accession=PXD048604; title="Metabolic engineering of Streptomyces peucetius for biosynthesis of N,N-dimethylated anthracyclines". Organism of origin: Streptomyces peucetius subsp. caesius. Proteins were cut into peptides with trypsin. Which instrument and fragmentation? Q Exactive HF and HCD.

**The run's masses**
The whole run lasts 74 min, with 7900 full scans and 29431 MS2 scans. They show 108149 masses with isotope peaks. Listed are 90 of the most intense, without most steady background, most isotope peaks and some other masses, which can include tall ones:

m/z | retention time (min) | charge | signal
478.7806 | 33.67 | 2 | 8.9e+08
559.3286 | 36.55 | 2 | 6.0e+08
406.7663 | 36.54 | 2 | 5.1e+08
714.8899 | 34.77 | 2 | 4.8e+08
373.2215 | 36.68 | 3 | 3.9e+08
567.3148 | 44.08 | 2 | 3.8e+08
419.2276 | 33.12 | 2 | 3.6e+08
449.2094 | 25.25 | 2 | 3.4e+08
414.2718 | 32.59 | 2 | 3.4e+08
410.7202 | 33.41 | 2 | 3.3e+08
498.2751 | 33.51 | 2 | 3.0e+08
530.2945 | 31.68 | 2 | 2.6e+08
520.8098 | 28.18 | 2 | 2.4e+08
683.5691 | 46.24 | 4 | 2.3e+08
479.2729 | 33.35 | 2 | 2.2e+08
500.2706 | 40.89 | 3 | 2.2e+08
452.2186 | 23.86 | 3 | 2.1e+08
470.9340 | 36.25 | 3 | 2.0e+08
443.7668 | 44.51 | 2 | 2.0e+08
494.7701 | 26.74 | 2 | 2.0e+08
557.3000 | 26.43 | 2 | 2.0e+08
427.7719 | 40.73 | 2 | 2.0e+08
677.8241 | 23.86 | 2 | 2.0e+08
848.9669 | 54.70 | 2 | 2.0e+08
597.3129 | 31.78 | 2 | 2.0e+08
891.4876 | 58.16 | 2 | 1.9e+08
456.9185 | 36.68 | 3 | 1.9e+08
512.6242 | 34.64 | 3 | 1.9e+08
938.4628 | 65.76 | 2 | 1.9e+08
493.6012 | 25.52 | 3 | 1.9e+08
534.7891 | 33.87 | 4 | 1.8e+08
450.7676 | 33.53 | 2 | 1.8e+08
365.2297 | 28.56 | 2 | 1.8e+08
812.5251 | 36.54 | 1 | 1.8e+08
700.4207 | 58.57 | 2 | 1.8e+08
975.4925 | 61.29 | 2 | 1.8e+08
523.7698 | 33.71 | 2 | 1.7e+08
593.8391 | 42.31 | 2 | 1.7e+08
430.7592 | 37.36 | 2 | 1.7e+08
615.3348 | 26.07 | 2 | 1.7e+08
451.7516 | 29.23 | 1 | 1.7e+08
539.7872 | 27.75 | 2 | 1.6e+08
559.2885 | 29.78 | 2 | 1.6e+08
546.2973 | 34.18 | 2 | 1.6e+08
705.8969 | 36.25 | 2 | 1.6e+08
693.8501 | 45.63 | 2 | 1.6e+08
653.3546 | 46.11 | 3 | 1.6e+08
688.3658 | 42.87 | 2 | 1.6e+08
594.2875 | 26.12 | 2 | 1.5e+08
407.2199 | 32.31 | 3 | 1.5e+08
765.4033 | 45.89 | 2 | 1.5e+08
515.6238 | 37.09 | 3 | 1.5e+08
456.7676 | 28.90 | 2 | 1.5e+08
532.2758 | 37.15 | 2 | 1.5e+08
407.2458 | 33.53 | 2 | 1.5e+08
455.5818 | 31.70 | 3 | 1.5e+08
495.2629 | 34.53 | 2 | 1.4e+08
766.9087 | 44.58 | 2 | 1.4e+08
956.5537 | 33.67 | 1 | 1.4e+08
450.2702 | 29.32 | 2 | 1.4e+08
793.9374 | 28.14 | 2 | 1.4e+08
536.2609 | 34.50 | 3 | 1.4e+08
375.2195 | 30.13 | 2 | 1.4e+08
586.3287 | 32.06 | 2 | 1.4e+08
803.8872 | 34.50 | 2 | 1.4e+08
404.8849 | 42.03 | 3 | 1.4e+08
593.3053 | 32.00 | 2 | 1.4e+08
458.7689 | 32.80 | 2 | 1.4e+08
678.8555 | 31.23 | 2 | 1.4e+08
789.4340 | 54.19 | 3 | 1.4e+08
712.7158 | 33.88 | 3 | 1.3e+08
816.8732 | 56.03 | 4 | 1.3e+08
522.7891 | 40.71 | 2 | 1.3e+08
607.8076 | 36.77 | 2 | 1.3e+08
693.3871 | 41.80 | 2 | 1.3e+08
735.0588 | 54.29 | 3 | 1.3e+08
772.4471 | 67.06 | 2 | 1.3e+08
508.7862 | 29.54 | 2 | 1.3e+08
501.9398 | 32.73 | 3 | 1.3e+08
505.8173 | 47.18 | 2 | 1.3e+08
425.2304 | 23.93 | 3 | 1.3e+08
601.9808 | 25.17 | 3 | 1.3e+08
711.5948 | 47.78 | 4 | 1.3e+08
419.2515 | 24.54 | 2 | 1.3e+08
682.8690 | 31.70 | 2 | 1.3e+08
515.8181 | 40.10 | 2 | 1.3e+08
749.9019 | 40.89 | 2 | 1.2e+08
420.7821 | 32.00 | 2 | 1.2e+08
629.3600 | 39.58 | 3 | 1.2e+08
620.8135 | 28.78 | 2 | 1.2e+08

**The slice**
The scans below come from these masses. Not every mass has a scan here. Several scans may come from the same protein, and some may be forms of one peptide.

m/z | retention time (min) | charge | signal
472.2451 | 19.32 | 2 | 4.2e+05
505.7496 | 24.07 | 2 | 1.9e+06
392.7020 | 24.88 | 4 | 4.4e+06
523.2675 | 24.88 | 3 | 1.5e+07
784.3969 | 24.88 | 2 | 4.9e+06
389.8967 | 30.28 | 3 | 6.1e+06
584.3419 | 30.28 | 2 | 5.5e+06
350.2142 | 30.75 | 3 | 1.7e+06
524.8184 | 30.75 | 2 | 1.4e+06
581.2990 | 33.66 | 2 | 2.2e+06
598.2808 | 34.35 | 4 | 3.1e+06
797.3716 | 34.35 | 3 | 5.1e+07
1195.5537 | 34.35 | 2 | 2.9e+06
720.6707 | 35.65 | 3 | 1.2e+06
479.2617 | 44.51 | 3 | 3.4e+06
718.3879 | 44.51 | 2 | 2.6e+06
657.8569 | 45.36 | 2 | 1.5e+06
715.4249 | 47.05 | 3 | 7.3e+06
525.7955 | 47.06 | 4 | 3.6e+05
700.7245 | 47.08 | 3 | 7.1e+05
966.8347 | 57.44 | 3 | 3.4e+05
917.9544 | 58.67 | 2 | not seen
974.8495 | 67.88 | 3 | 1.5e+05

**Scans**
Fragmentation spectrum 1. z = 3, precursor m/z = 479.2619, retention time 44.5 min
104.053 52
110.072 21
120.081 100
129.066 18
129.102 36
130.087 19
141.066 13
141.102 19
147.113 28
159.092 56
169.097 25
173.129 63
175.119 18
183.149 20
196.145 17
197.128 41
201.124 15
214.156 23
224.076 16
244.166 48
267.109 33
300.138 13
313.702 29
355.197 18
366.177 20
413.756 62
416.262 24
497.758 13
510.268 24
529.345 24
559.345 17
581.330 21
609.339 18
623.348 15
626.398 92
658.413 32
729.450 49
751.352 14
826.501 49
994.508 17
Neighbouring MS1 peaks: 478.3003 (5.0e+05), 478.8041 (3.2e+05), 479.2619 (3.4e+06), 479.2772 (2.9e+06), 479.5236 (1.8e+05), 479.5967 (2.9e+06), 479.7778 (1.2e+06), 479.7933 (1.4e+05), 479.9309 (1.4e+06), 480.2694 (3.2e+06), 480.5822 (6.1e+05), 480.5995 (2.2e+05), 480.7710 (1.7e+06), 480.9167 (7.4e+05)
Fragment matches: 147.113 y1; 244.166 y2; 510.268 y4; 609.339 y5; 994.508 y9; 497.758 y9^2+; 129.102 y1-H2O; 130.087 y1-NH3; 355.197 y3-H2O; 623.348 b7-H2O; 214.156 a2; 366.177 VHE internal; 110.072 H immonium; 159.092 W immonium
Leading candidate: QLSIAGAWVHEPK
ID confidence: fairly high, 90%
Probably co-isolated: MPAVAELVK/2 at m/z 479.28, with 300.138 b3; 559.345 y5; 658.413 y6; 729.450 y7; 826.501 y8

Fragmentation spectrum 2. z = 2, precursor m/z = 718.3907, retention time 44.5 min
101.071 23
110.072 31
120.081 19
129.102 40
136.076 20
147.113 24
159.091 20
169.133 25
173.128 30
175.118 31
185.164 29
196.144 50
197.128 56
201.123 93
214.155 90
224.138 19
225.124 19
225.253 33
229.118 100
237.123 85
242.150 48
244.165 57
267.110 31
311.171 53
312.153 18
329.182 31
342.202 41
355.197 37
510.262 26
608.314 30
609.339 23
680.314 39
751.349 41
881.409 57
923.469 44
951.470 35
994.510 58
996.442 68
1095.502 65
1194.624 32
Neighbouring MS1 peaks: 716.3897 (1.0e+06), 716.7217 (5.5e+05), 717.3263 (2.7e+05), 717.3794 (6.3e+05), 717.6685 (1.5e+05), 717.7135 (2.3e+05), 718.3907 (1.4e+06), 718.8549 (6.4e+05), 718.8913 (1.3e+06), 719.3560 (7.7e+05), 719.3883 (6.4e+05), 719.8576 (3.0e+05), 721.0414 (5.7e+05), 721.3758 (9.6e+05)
Same neutral mass as scan 1, at another charge and at about the same time. The peaks in common include scan 1's y1, y2, y4, y5 and y9.
Fragment matches: 147.113 y1; 244.165 y2; 510.262 y4; 609.339 y5; 923.469 y8; 994.510 y9; 1194.624 y11; 242.150 b2; 329.182 b3; 129.102 y1-H2O; 355.197 y3-H2O; 224.138 b2-H2O; 225.124 b2-NH3; 311.171 b3-H2O; 312.153 b3-NH3; 101.071 a1; 214.155 a2; 110.072 H immonium; 159.091 W immonium
Leading candidate: QLSIAGAWVHEPK
ID confidence: high, 99%

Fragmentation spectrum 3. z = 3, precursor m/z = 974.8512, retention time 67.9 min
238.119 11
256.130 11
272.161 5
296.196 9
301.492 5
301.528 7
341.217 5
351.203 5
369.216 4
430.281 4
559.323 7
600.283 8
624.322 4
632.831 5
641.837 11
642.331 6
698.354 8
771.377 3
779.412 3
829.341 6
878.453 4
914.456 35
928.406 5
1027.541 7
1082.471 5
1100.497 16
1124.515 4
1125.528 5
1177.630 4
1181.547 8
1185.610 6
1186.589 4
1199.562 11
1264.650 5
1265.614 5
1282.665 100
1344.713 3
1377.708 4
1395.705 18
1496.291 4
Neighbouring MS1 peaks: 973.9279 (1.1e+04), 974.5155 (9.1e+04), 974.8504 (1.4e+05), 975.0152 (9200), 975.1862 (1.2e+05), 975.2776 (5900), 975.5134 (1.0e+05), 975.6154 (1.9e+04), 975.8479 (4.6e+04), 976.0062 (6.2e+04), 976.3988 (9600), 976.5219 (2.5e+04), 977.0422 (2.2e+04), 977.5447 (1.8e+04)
Fragment matches: no ion series assigned
Leading candidate: not identified

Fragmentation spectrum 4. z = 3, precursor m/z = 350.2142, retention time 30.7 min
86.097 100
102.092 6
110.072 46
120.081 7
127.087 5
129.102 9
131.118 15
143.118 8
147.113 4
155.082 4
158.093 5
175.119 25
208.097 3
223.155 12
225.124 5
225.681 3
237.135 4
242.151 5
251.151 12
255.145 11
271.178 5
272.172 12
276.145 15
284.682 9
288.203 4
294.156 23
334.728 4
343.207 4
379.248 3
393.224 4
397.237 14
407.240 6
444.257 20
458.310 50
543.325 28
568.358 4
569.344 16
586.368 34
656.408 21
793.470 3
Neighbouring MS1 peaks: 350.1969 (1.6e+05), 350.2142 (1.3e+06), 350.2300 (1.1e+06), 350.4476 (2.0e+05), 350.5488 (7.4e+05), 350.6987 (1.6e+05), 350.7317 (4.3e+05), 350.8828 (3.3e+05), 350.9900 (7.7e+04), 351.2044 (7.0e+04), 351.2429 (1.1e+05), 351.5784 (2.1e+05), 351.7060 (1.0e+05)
Fragment matches: 175.119 y1; 272.172 y2; 343.207 y3; 444.257 y4; 543.325 y5; 656.408 y6; 793.470 y7; 397.237 y7^2+; 393.224 b4; 158.093 y1-NH3; 255.145 y2-NH3; 129.102 a2; 223.155 HL-CO internal; 237.135 VH internal; 251.151 HL internal; 294.156 GVH internal; 407.240 GVHL internal; 86.097 L/I immonium; 110.072 H immonium
Leading candidate: VGVHLVTAPR
ID confidence: high, 99%

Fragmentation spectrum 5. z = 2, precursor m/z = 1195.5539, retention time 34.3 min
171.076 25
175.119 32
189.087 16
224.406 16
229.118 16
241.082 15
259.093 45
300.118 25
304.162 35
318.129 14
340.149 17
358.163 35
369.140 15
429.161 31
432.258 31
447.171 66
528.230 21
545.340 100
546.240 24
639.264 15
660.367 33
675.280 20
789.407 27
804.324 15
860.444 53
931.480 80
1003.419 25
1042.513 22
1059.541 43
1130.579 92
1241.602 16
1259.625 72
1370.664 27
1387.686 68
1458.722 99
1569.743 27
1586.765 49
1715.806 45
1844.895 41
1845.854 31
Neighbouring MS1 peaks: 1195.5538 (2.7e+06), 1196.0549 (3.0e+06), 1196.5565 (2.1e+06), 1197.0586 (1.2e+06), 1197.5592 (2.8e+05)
Fragment matches: 175.119 y1; 304.162 y2; 432.258 y3; 545.340 y4; 660.367 y5; 789.407 y6; 860.444 y7; 931.480 y8; 1059.541 y9; 1130.579 y10; 1259.625 y11; 1387.686 y12; 1458.722 y13; 1586.765 y14; 1715.806 y15; 189.087 b2; 318.129 b3; 447.171 b4; 546.240 b5; 675.280 b6; 804.324 b7; 1003.419 b9; 1042.513 y9-NH3; 1241.602 y11-H2O; 1370.664 y12-NH3; 1569.743 y14-NH3; 171.076 b2-H2O; 300.118 b3-H2O; 429.161 b4-H2O; 528.230 b5-H2O; 229.118 EV internal; 241.082 EE-H2O internal; 259.093 EE internal; 340.149 EEV-H2O internal; 358.163 EEV internal
Leading candidate: STEEVEEQAQEAQAAEDLKER
ID confidence: high, 99%

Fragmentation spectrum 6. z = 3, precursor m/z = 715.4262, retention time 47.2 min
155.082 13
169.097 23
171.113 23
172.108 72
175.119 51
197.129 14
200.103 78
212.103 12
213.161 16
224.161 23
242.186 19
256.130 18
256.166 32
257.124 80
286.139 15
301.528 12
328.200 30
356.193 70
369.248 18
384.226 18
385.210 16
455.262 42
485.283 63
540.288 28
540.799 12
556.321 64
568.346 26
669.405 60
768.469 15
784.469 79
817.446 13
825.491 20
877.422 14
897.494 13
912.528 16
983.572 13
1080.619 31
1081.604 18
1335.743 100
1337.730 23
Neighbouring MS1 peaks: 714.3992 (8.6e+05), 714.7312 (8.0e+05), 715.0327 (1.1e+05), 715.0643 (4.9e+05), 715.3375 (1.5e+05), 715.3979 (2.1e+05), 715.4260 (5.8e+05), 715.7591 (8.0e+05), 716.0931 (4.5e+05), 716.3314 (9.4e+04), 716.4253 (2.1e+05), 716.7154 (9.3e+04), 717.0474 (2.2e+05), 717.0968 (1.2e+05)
Fragment matches: 175.119 y1; 485.283 y5; 556.321 y6; 669.405 y7; 768.469 y8; 825.491 y9; 983.572 y11; 1080.619 y12; 1335.743 y15; 200.103 b2; 257.124 b3; 356.193 b4; 455.262 b5; 568.346 b6; 172.108 a2; 328.200 a4; 155.082 PG internal; 169.097 PA internal; 197.129 PV internal; 212.103 GGP internal; 213.161 VL internal; 242.186 LK internal; 256.130 PAS internal; 256.166 GVV internal; 369.248 GVVL internal; 384.226 KPAS internal
Leading candidate: [+57.0215]-AAGVVLLKPASPGTGVIAGGPVR
ID confidence: medium, 75%

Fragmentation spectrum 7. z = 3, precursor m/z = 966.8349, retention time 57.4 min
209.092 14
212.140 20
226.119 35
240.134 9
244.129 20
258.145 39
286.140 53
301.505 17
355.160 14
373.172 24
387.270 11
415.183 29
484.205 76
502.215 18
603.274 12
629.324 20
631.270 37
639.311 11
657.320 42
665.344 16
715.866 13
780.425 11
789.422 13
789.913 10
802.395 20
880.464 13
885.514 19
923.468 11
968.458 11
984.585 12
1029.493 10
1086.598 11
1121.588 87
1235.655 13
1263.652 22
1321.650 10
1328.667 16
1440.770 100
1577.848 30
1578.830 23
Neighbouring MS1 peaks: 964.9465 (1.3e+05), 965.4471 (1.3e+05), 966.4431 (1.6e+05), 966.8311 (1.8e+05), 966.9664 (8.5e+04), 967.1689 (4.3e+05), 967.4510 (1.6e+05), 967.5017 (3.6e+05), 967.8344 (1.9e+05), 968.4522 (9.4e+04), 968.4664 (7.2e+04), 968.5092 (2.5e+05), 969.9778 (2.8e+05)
Fragment matches: 387.270 y3; 885.514 y8; 984.585 y9; 1440.770 y13; 789.422 y14^2+; 923.468 y16^2+; 1121.588 y20^2+; 1263.652 y24^2+; 244.129 b2; 373.172 b3; 657.320 b7; 1321.650 b13; 226.119 b2-H2O; 355.160 b3-H2O; 639.311 b7-H2O; 629.324 a7; 240.134 KE-H2O internal; 258.145 KE internal; 665.344 PSLVHM internal
Leading candidate: DKEGGGIPSLVHMHPEETVGQAIEVLR
ID confidence: fairly high, 90%

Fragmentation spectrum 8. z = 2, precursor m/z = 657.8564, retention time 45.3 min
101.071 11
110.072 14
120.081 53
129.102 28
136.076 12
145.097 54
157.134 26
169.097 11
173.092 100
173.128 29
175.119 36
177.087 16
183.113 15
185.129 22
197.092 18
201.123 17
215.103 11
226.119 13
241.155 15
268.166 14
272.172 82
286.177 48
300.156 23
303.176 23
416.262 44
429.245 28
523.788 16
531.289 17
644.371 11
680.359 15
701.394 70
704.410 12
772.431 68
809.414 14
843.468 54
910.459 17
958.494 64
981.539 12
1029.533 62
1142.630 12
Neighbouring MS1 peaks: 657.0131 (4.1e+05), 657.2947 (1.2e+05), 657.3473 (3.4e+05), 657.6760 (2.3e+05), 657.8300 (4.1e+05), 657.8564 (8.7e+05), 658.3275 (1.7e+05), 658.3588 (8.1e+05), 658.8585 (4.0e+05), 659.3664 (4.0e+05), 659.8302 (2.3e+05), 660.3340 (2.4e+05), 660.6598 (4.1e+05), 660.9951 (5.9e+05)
Fragment matches: 175.119 y1; 303.176 y3; 416.262 y4; 531.289 y5; 644.371 y6; 701.394 y7; 772.431 y8; 843.468 y9; 958.494 y10; 1029.533 y11; 173.092 b2; 286.177 b3; 268.166 b3-H2O; 145.097 a2; 157.134 AL-CO internal; 185.129 AL internal; 300.156 LAD internal
Leading candidate: TALADAAGLDLAGR
ID confidence: high, 99%
Protein: FAD-dependent oxidoreductase (OGH68_11210, A0ABY6I7N7)

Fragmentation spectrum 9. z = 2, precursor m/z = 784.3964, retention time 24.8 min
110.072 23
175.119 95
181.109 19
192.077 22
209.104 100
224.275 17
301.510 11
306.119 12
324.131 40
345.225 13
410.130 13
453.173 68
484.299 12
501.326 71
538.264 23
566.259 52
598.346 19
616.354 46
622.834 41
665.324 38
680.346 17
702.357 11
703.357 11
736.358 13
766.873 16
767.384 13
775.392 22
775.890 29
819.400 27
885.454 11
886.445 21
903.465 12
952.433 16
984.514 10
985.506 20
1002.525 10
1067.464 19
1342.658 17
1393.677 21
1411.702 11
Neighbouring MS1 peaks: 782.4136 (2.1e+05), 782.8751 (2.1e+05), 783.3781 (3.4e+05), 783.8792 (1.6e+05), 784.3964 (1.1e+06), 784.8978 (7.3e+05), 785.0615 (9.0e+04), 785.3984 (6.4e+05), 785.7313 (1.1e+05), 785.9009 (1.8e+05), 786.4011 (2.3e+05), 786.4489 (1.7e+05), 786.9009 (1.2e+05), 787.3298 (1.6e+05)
Fragment matches: 175.119 y1; 501.326 y4; 616.354 y5; 903.465 y8; 1002.525 y9; 622.834 y11^2+; 680.346 y12^2+; 209.104 b2; 324.131 b3; 453.173 b4; 566.259 b5; 665.324 b6; 736.358 b7; 952.433 b9; 1067.464 b10; 1393.677 b13; 484.299 y4-NH3; 598.346 y5-H2O; 885.454 y8-H2O; 886.445 y8-NH3; 984.514 y9-H2O; 985.506 y9-NH3; 1342.658 y12-NH3; 306.119 b3-H2O; 819.400 b8-H2O; 181.109 a2; 538.264 a5; 775.392 precursor-H2O^2+; 110.072 H immonium; 775.890 precursor-H2O^2+ isotope
Leading candidate: AHDEIVATDDGIRR
ID confidence: high, 99%

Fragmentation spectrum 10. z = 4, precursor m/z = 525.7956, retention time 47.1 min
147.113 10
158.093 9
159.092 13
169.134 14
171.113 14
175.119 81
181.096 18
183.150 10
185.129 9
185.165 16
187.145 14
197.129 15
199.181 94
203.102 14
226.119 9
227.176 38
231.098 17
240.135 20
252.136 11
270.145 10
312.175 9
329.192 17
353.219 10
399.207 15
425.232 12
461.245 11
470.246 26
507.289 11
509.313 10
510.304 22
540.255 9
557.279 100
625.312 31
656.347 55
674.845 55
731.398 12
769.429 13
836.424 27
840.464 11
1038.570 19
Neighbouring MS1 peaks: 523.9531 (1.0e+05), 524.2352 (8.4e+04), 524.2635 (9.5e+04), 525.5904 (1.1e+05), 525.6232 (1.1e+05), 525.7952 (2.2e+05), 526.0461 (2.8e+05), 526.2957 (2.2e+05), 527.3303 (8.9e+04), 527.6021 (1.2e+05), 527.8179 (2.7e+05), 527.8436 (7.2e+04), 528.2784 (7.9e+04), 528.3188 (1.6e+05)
Fragment matches: 175.119 y1; 312.175 y2; 399.207 y3; 470.246 y4; 557.279 y5; 656.347 y6; 769.429 y7; 840.464 y8; 1038.570 y10; 227.176 b2; 158.093 y1-NH3; 540.255 y5-NH3; 199.181 a2; 169.134 VP-CO internal; 185.129 LA internal; 197.129 VP internal; 203.102 TE-CO internal; 231.098 TE internal; 252.136 PTA-H2O internal; 270.145 PTA internal
Leading candidate: LLTELAAHNVPTALVSASHR
ID confidence: high, 99%

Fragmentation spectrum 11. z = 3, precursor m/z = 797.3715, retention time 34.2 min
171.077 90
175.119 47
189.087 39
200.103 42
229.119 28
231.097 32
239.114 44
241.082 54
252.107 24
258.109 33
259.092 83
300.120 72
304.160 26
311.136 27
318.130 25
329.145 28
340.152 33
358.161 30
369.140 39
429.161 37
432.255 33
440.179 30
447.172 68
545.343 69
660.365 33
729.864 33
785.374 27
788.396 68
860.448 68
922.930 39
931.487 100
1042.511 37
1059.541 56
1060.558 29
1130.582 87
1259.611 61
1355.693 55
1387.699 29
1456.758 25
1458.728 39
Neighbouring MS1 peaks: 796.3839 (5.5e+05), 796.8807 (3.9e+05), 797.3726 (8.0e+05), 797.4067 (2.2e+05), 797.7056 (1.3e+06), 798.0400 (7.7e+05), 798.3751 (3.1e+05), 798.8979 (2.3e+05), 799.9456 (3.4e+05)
The same neutral mass as scan 5, at another charge and at about the same time. The peaks in common include scan 5's y5, y7, y8, y9, y10, y11, y12 and y13.
Fragment matches: 175.119 y1; 304.160 y2; 432.255 y3; 545.343 y4; 660.365 y5; 860.448 y7; 931.487 y8; 1059.541 y9; 1130.582 y10; 1259.611 y11; 1387.699 y12; 1458.728 y13; 729.864 y13^2+; 922.930 y16^2+; 189.087 b2; 318.130 b3; 447.172 b4; 1042.511 y9-NH3; 785.374 y14-NH3^2+; 171.077 b2-H2O; 300.120 b3-H2O; 429.161 b4-H2O; 200.103 QA internal; 229.119 EV internal; 231.097 TE internal; 241.082 EE-H2O internal; 258.109 EQ internal; 259.092 EE internal; 311.136 EQA-H2O internal; 329.145 EQA internal; 340.152 EEV-H2O internal; 358.161 EEV internal
Leading candidate: STEEVEEQAQEAQAAEDLKER
ID confidence: high, 99%

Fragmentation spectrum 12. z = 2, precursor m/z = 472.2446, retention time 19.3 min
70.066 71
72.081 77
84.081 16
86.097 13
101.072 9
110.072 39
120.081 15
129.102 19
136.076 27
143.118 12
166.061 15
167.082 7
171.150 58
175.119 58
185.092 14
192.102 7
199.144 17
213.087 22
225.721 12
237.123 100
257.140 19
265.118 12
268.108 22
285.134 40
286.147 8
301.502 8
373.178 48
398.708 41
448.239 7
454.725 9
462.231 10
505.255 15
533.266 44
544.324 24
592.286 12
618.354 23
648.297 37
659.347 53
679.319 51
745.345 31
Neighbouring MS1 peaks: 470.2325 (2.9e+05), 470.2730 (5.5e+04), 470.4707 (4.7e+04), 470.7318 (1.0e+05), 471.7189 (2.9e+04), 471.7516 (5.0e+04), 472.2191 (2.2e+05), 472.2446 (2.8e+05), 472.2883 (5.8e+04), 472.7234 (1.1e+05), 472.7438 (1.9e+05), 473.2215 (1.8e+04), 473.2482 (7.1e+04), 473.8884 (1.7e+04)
Fragment matches: 175.119 y1; 462.231 y4; 533.266 y5; 648.297 y6; 745.345 y7; 373.178 y7^2+; 199.144 b2; 286.147 y2-H2O; 171.150 a2; 185.092 PD-CO internal; 213.087 PD internal; 70.066 P immonium; 72.081 V immonium
Leading candidate: VVPDASAER
ID confidence: fairly high, 90%

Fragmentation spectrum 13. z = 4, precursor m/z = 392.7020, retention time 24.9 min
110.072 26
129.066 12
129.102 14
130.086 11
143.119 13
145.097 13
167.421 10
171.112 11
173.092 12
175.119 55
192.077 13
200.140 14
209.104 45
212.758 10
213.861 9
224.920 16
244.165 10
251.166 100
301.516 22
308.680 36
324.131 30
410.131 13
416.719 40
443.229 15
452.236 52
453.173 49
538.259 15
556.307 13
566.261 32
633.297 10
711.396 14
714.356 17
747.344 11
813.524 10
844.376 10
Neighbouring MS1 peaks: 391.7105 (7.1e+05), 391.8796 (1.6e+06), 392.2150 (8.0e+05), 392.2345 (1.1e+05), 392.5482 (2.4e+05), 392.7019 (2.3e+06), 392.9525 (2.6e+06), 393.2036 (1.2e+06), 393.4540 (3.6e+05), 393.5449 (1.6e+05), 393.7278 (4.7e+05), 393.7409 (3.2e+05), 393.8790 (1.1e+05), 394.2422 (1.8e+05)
The same neutral mass as scan 9, at another charge and at about the same time. The peaks in common include scan 9's b2, b3, b4, b5 and y1.
Fragment matches: 175.119 y1; 251.166 y4^2+; 308.680 y5^2+; 416.719 y7^2+; 452.236 y8^2+; 209.104 b2; 324.131 b3; 453.173 b4; 566.261 b5; 714.356 y6-NH3; 443.229 y8-H2O^2+; 538.259 a5; 143.119 VA-CO internal; 145.097 AT-CO internal; 171.112 VA internal; 173.092 AT internal; 110.072 H immonium
Leading candidate: AHDEIVATDDGIRR
ID confidence: high, 99%

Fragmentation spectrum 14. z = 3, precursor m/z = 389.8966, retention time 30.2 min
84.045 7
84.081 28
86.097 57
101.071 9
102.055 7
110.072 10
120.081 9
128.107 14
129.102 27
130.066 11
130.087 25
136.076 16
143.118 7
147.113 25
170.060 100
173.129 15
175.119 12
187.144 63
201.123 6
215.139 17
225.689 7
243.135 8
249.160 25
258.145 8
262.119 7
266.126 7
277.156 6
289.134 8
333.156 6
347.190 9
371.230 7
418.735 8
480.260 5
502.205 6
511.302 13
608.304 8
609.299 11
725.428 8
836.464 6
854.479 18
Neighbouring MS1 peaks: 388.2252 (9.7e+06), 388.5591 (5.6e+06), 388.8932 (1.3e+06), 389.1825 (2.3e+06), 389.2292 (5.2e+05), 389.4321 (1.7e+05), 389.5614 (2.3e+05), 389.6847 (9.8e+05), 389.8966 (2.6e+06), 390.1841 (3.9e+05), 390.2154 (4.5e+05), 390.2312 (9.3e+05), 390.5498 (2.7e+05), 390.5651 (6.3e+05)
Fragment matches: 147.113 y1; 511.302 y4; 725.428 y6; 854.479 y7; 201.123 b2; 129.102 y1-H2O; 130.087 y1-NH3; 836.464 y7-H2O; 418.735 y7-H2O^2+; 173.129 a2; 480.260 TLHQ internal; 84.045 E-H2O immonium; 84.081 K-NH3 immonium; 86.097 L/I immonium; 101.071 Q immonium; 102.055 E immonium; 110.072 H immonium
Leading candidate: VTIETLHQVK
ID confidence: high, 99%

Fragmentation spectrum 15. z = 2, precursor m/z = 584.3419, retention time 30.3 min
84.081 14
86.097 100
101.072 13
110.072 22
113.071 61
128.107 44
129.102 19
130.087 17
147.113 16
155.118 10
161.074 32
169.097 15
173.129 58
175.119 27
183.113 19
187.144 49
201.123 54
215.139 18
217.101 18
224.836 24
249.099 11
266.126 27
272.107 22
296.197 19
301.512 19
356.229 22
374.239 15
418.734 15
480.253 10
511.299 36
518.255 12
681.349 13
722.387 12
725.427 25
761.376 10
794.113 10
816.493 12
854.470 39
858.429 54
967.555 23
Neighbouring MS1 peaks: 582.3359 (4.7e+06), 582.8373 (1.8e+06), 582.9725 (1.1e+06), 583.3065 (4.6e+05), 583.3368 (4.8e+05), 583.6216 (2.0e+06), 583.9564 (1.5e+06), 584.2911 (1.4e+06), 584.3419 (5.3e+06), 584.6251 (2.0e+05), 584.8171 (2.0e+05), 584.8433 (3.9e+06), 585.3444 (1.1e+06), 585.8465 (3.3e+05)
The same neutral mass as scan 14, in a different charge state and at about the same time. Shared peaks include that scan's b2, y1, y4, y6 and y7.
Fragment matches: 147.113 y1; 374.239 y3; 511.299 y4; 725.427 y6; 854.470 y7; 967.555 y8; 201.123 b2; 129.102 y1-H2O; 130.087 y1-NH3; 356.229 y3-H2O; 418.734 y7-H2O^2+; 183.113 b2-H2O; 296.197 b3-H2O; 173.129 a2; 187.144 TI-CO internal; 215.139 TI internal; 266.126 HQ internal; 480.253 TLHQ internal; 84.081 K-NH3 immonium; 86.097 L/I immonium; 101.072 Q immonium; 110.072 H immonium
Leading candidate: VTIETLHQVK
ID confidence: high, 99%

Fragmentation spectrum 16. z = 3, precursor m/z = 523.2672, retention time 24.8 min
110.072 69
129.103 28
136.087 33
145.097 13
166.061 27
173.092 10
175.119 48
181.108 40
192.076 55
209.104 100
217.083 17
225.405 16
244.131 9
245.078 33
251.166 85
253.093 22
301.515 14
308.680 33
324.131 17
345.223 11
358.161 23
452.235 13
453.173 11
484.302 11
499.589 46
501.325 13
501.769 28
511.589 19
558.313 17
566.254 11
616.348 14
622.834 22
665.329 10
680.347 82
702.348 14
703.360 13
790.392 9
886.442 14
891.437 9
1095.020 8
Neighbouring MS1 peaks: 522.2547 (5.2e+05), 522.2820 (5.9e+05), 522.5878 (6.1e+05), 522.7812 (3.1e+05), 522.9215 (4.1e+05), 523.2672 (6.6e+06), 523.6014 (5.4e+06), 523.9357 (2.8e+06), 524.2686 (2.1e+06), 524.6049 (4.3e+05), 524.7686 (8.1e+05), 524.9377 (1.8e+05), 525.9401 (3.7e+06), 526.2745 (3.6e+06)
Same neutral mass as scan 13, at another charge and at about the same time. Recurring here: scan 13's b2, b3, b4, b5, y1, y4^2+, y5^2+ and y8^2+.
Fragment matches: 175.119 y1; 501.325 y4; 251.166 y4^2+; 616.348 y5; 308.680 y5^2+; 452.235 y8^2+; 501.769 y9^2+; 558.313 y10^2+; 622.834 y11^2+; 680.347 y12^2+; 499.589 y13^3+; 209.104 b2; 324.131 b3; 453.173 b4; 566.254 b5; 665.329 b6; 484.302 y4-NH3; 886.442 y8-NH3; 181.108 a2; 145.097 AT-CO internal; 173.092 AT internal; 217.083 TD internal; 245.078 DE internal; 253.093 HD internal; 358.161 DEI internal; 110.072 H immonium
Leading candidate: AHDEIVATDDGIRR
ID confidence: high, 99%

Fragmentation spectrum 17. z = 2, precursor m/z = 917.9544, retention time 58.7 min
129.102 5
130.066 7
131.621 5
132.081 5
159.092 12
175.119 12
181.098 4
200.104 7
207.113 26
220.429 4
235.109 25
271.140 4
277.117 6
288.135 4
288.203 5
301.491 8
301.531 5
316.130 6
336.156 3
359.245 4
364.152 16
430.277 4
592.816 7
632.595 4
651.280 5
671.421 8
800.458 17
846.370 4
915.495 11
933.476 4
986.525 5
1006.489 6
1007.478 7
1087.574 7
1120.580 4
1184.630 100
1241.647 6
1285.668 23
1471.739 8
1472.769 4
Fragment matches: 175.119 y1; 288.203 y2; 359.245 y3; 430.277 y4; 671.421 y7; 800.458 y8; 915.495 y9; 986.525 y10; 1087.574 y11; 1184.630 y12; 592.816 y12^2+; 1285.668 y13; 1471.739 y14; 235.109 b2; 364.152 b3; 651.280 b5; 207.113 a2; 336.156 a3; 277.117 FE internal; 288.135 WT internal; 316.130 EW internal; 159.092 W immonium
Leading candidate: SFEWTPTADEAGLAALR
ID confidence: high, 99%
Protein: BlaI/MecI/CopY family transcriptional regulator (OGH68_17935, A0ABY6I838)

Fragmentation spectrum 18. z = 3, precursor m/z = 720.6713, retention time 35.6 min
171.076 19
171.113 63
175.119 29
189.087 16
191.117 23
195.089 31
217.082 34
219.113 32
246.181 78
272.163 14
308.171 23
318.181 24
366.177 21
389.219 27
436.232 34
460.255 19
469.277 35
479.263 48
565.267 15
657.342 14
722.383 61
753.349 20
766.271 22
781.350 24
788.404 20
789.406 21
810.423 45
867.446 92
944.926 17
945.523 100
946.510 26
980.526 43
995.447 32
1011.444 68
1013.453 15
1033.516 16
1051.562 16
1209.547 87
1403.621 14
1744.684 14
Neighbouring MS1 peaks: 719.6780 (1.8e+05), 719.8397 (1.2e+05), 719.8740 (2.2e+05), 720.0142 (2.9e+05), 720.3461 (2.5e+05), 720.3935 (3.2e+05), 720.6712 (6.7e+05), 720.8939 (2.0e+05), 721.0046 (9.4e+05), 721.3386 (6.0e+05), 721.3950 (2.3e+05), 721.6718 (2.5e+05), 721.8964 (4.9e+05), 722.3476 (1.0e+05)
Fragment matches: 246.181 y2; 1011.444 y8; 1209.547 y10; 1403.621 y12; 944.926 y16^2+; 995.447 y17^2+; 171.113 b2; 272.163 b3; 308.171 LGH internal; 436.232 QLGH internal; 766.271 PC[+57.0215]TEYD internal
Leading candidate: GITDEQLGHPTPC[+57.0215]TEYDVK
ID confidence: fairly high, 90%
Probably co-isolated: AFVAALGPASAHTAR/2 at m/z 720.39, with 175.119 y1; 219.113 b2; 318.181 b3; 389.219 b4; 460.255 b5; 810.423 y8; 867.446 y9; 980.526 y10; 1051.562 y11

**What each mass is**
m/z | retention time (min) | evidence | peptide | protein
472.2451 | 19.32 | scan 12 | VVPDASAER | -
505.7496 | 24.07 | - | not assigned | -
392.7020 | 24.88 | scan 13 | AHDEIVATDDGIRR | -
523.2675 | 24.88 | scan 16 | AHDEIVATDDGIRR | -
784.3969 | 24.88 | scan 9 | AHDEIVATDDGIRR | -
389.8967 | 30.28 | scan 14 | VTIETLHQVK | -
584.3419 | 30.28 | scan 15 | VTIETLHQVK | -
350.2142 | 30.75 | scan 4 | VGVHLVTAPR | -
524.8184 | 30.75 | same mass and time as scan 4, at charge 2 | VGVHLVTAPR | -
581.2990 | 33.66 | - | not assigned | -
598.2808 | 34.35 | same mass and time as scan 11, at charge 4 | STEEVEEQAQEAQAAEDLKER | -
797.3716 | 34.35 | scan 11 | STEEVEEQAQEAQAAEDLKER | -
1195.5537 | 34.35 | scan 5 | STEEVEEQAQEAQAAEDLKER | -
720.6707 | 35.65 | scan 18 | GITDEQLGHPTPC[+57.0215]TEYDVK | -
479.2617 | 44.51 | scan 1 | QLSIAGAWVHEPK | -
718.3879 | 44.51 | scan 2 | QLSIAGAWVHEPK | -
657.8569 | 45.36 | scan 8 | TALADAAGLDLAGR | FAD-dependent oxidoreductase (A0ABY6I7N7)
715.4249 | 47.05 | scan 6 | [+57.0215]-AAGVVLLKPASPGTGVIAGGPVR (uncertain) | -
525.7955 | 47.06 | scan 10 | LLTELAAHNVPTALVSASHR | -
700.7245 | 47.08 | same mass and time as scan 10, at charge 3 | LLTELAAHNVPTALVSASHR | -
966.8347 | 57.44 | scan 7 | DKEGGGIPSLVHMHPEETVGQAIEVLR | -
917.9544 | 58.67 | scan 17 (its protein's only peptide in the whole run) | SFEWTPTADEAGLAALR | BlaI/MecI/CopY family transcriptional regulator (A0ABY6I838) (rests on one peptide)
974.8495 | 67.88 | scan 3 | not assigned | -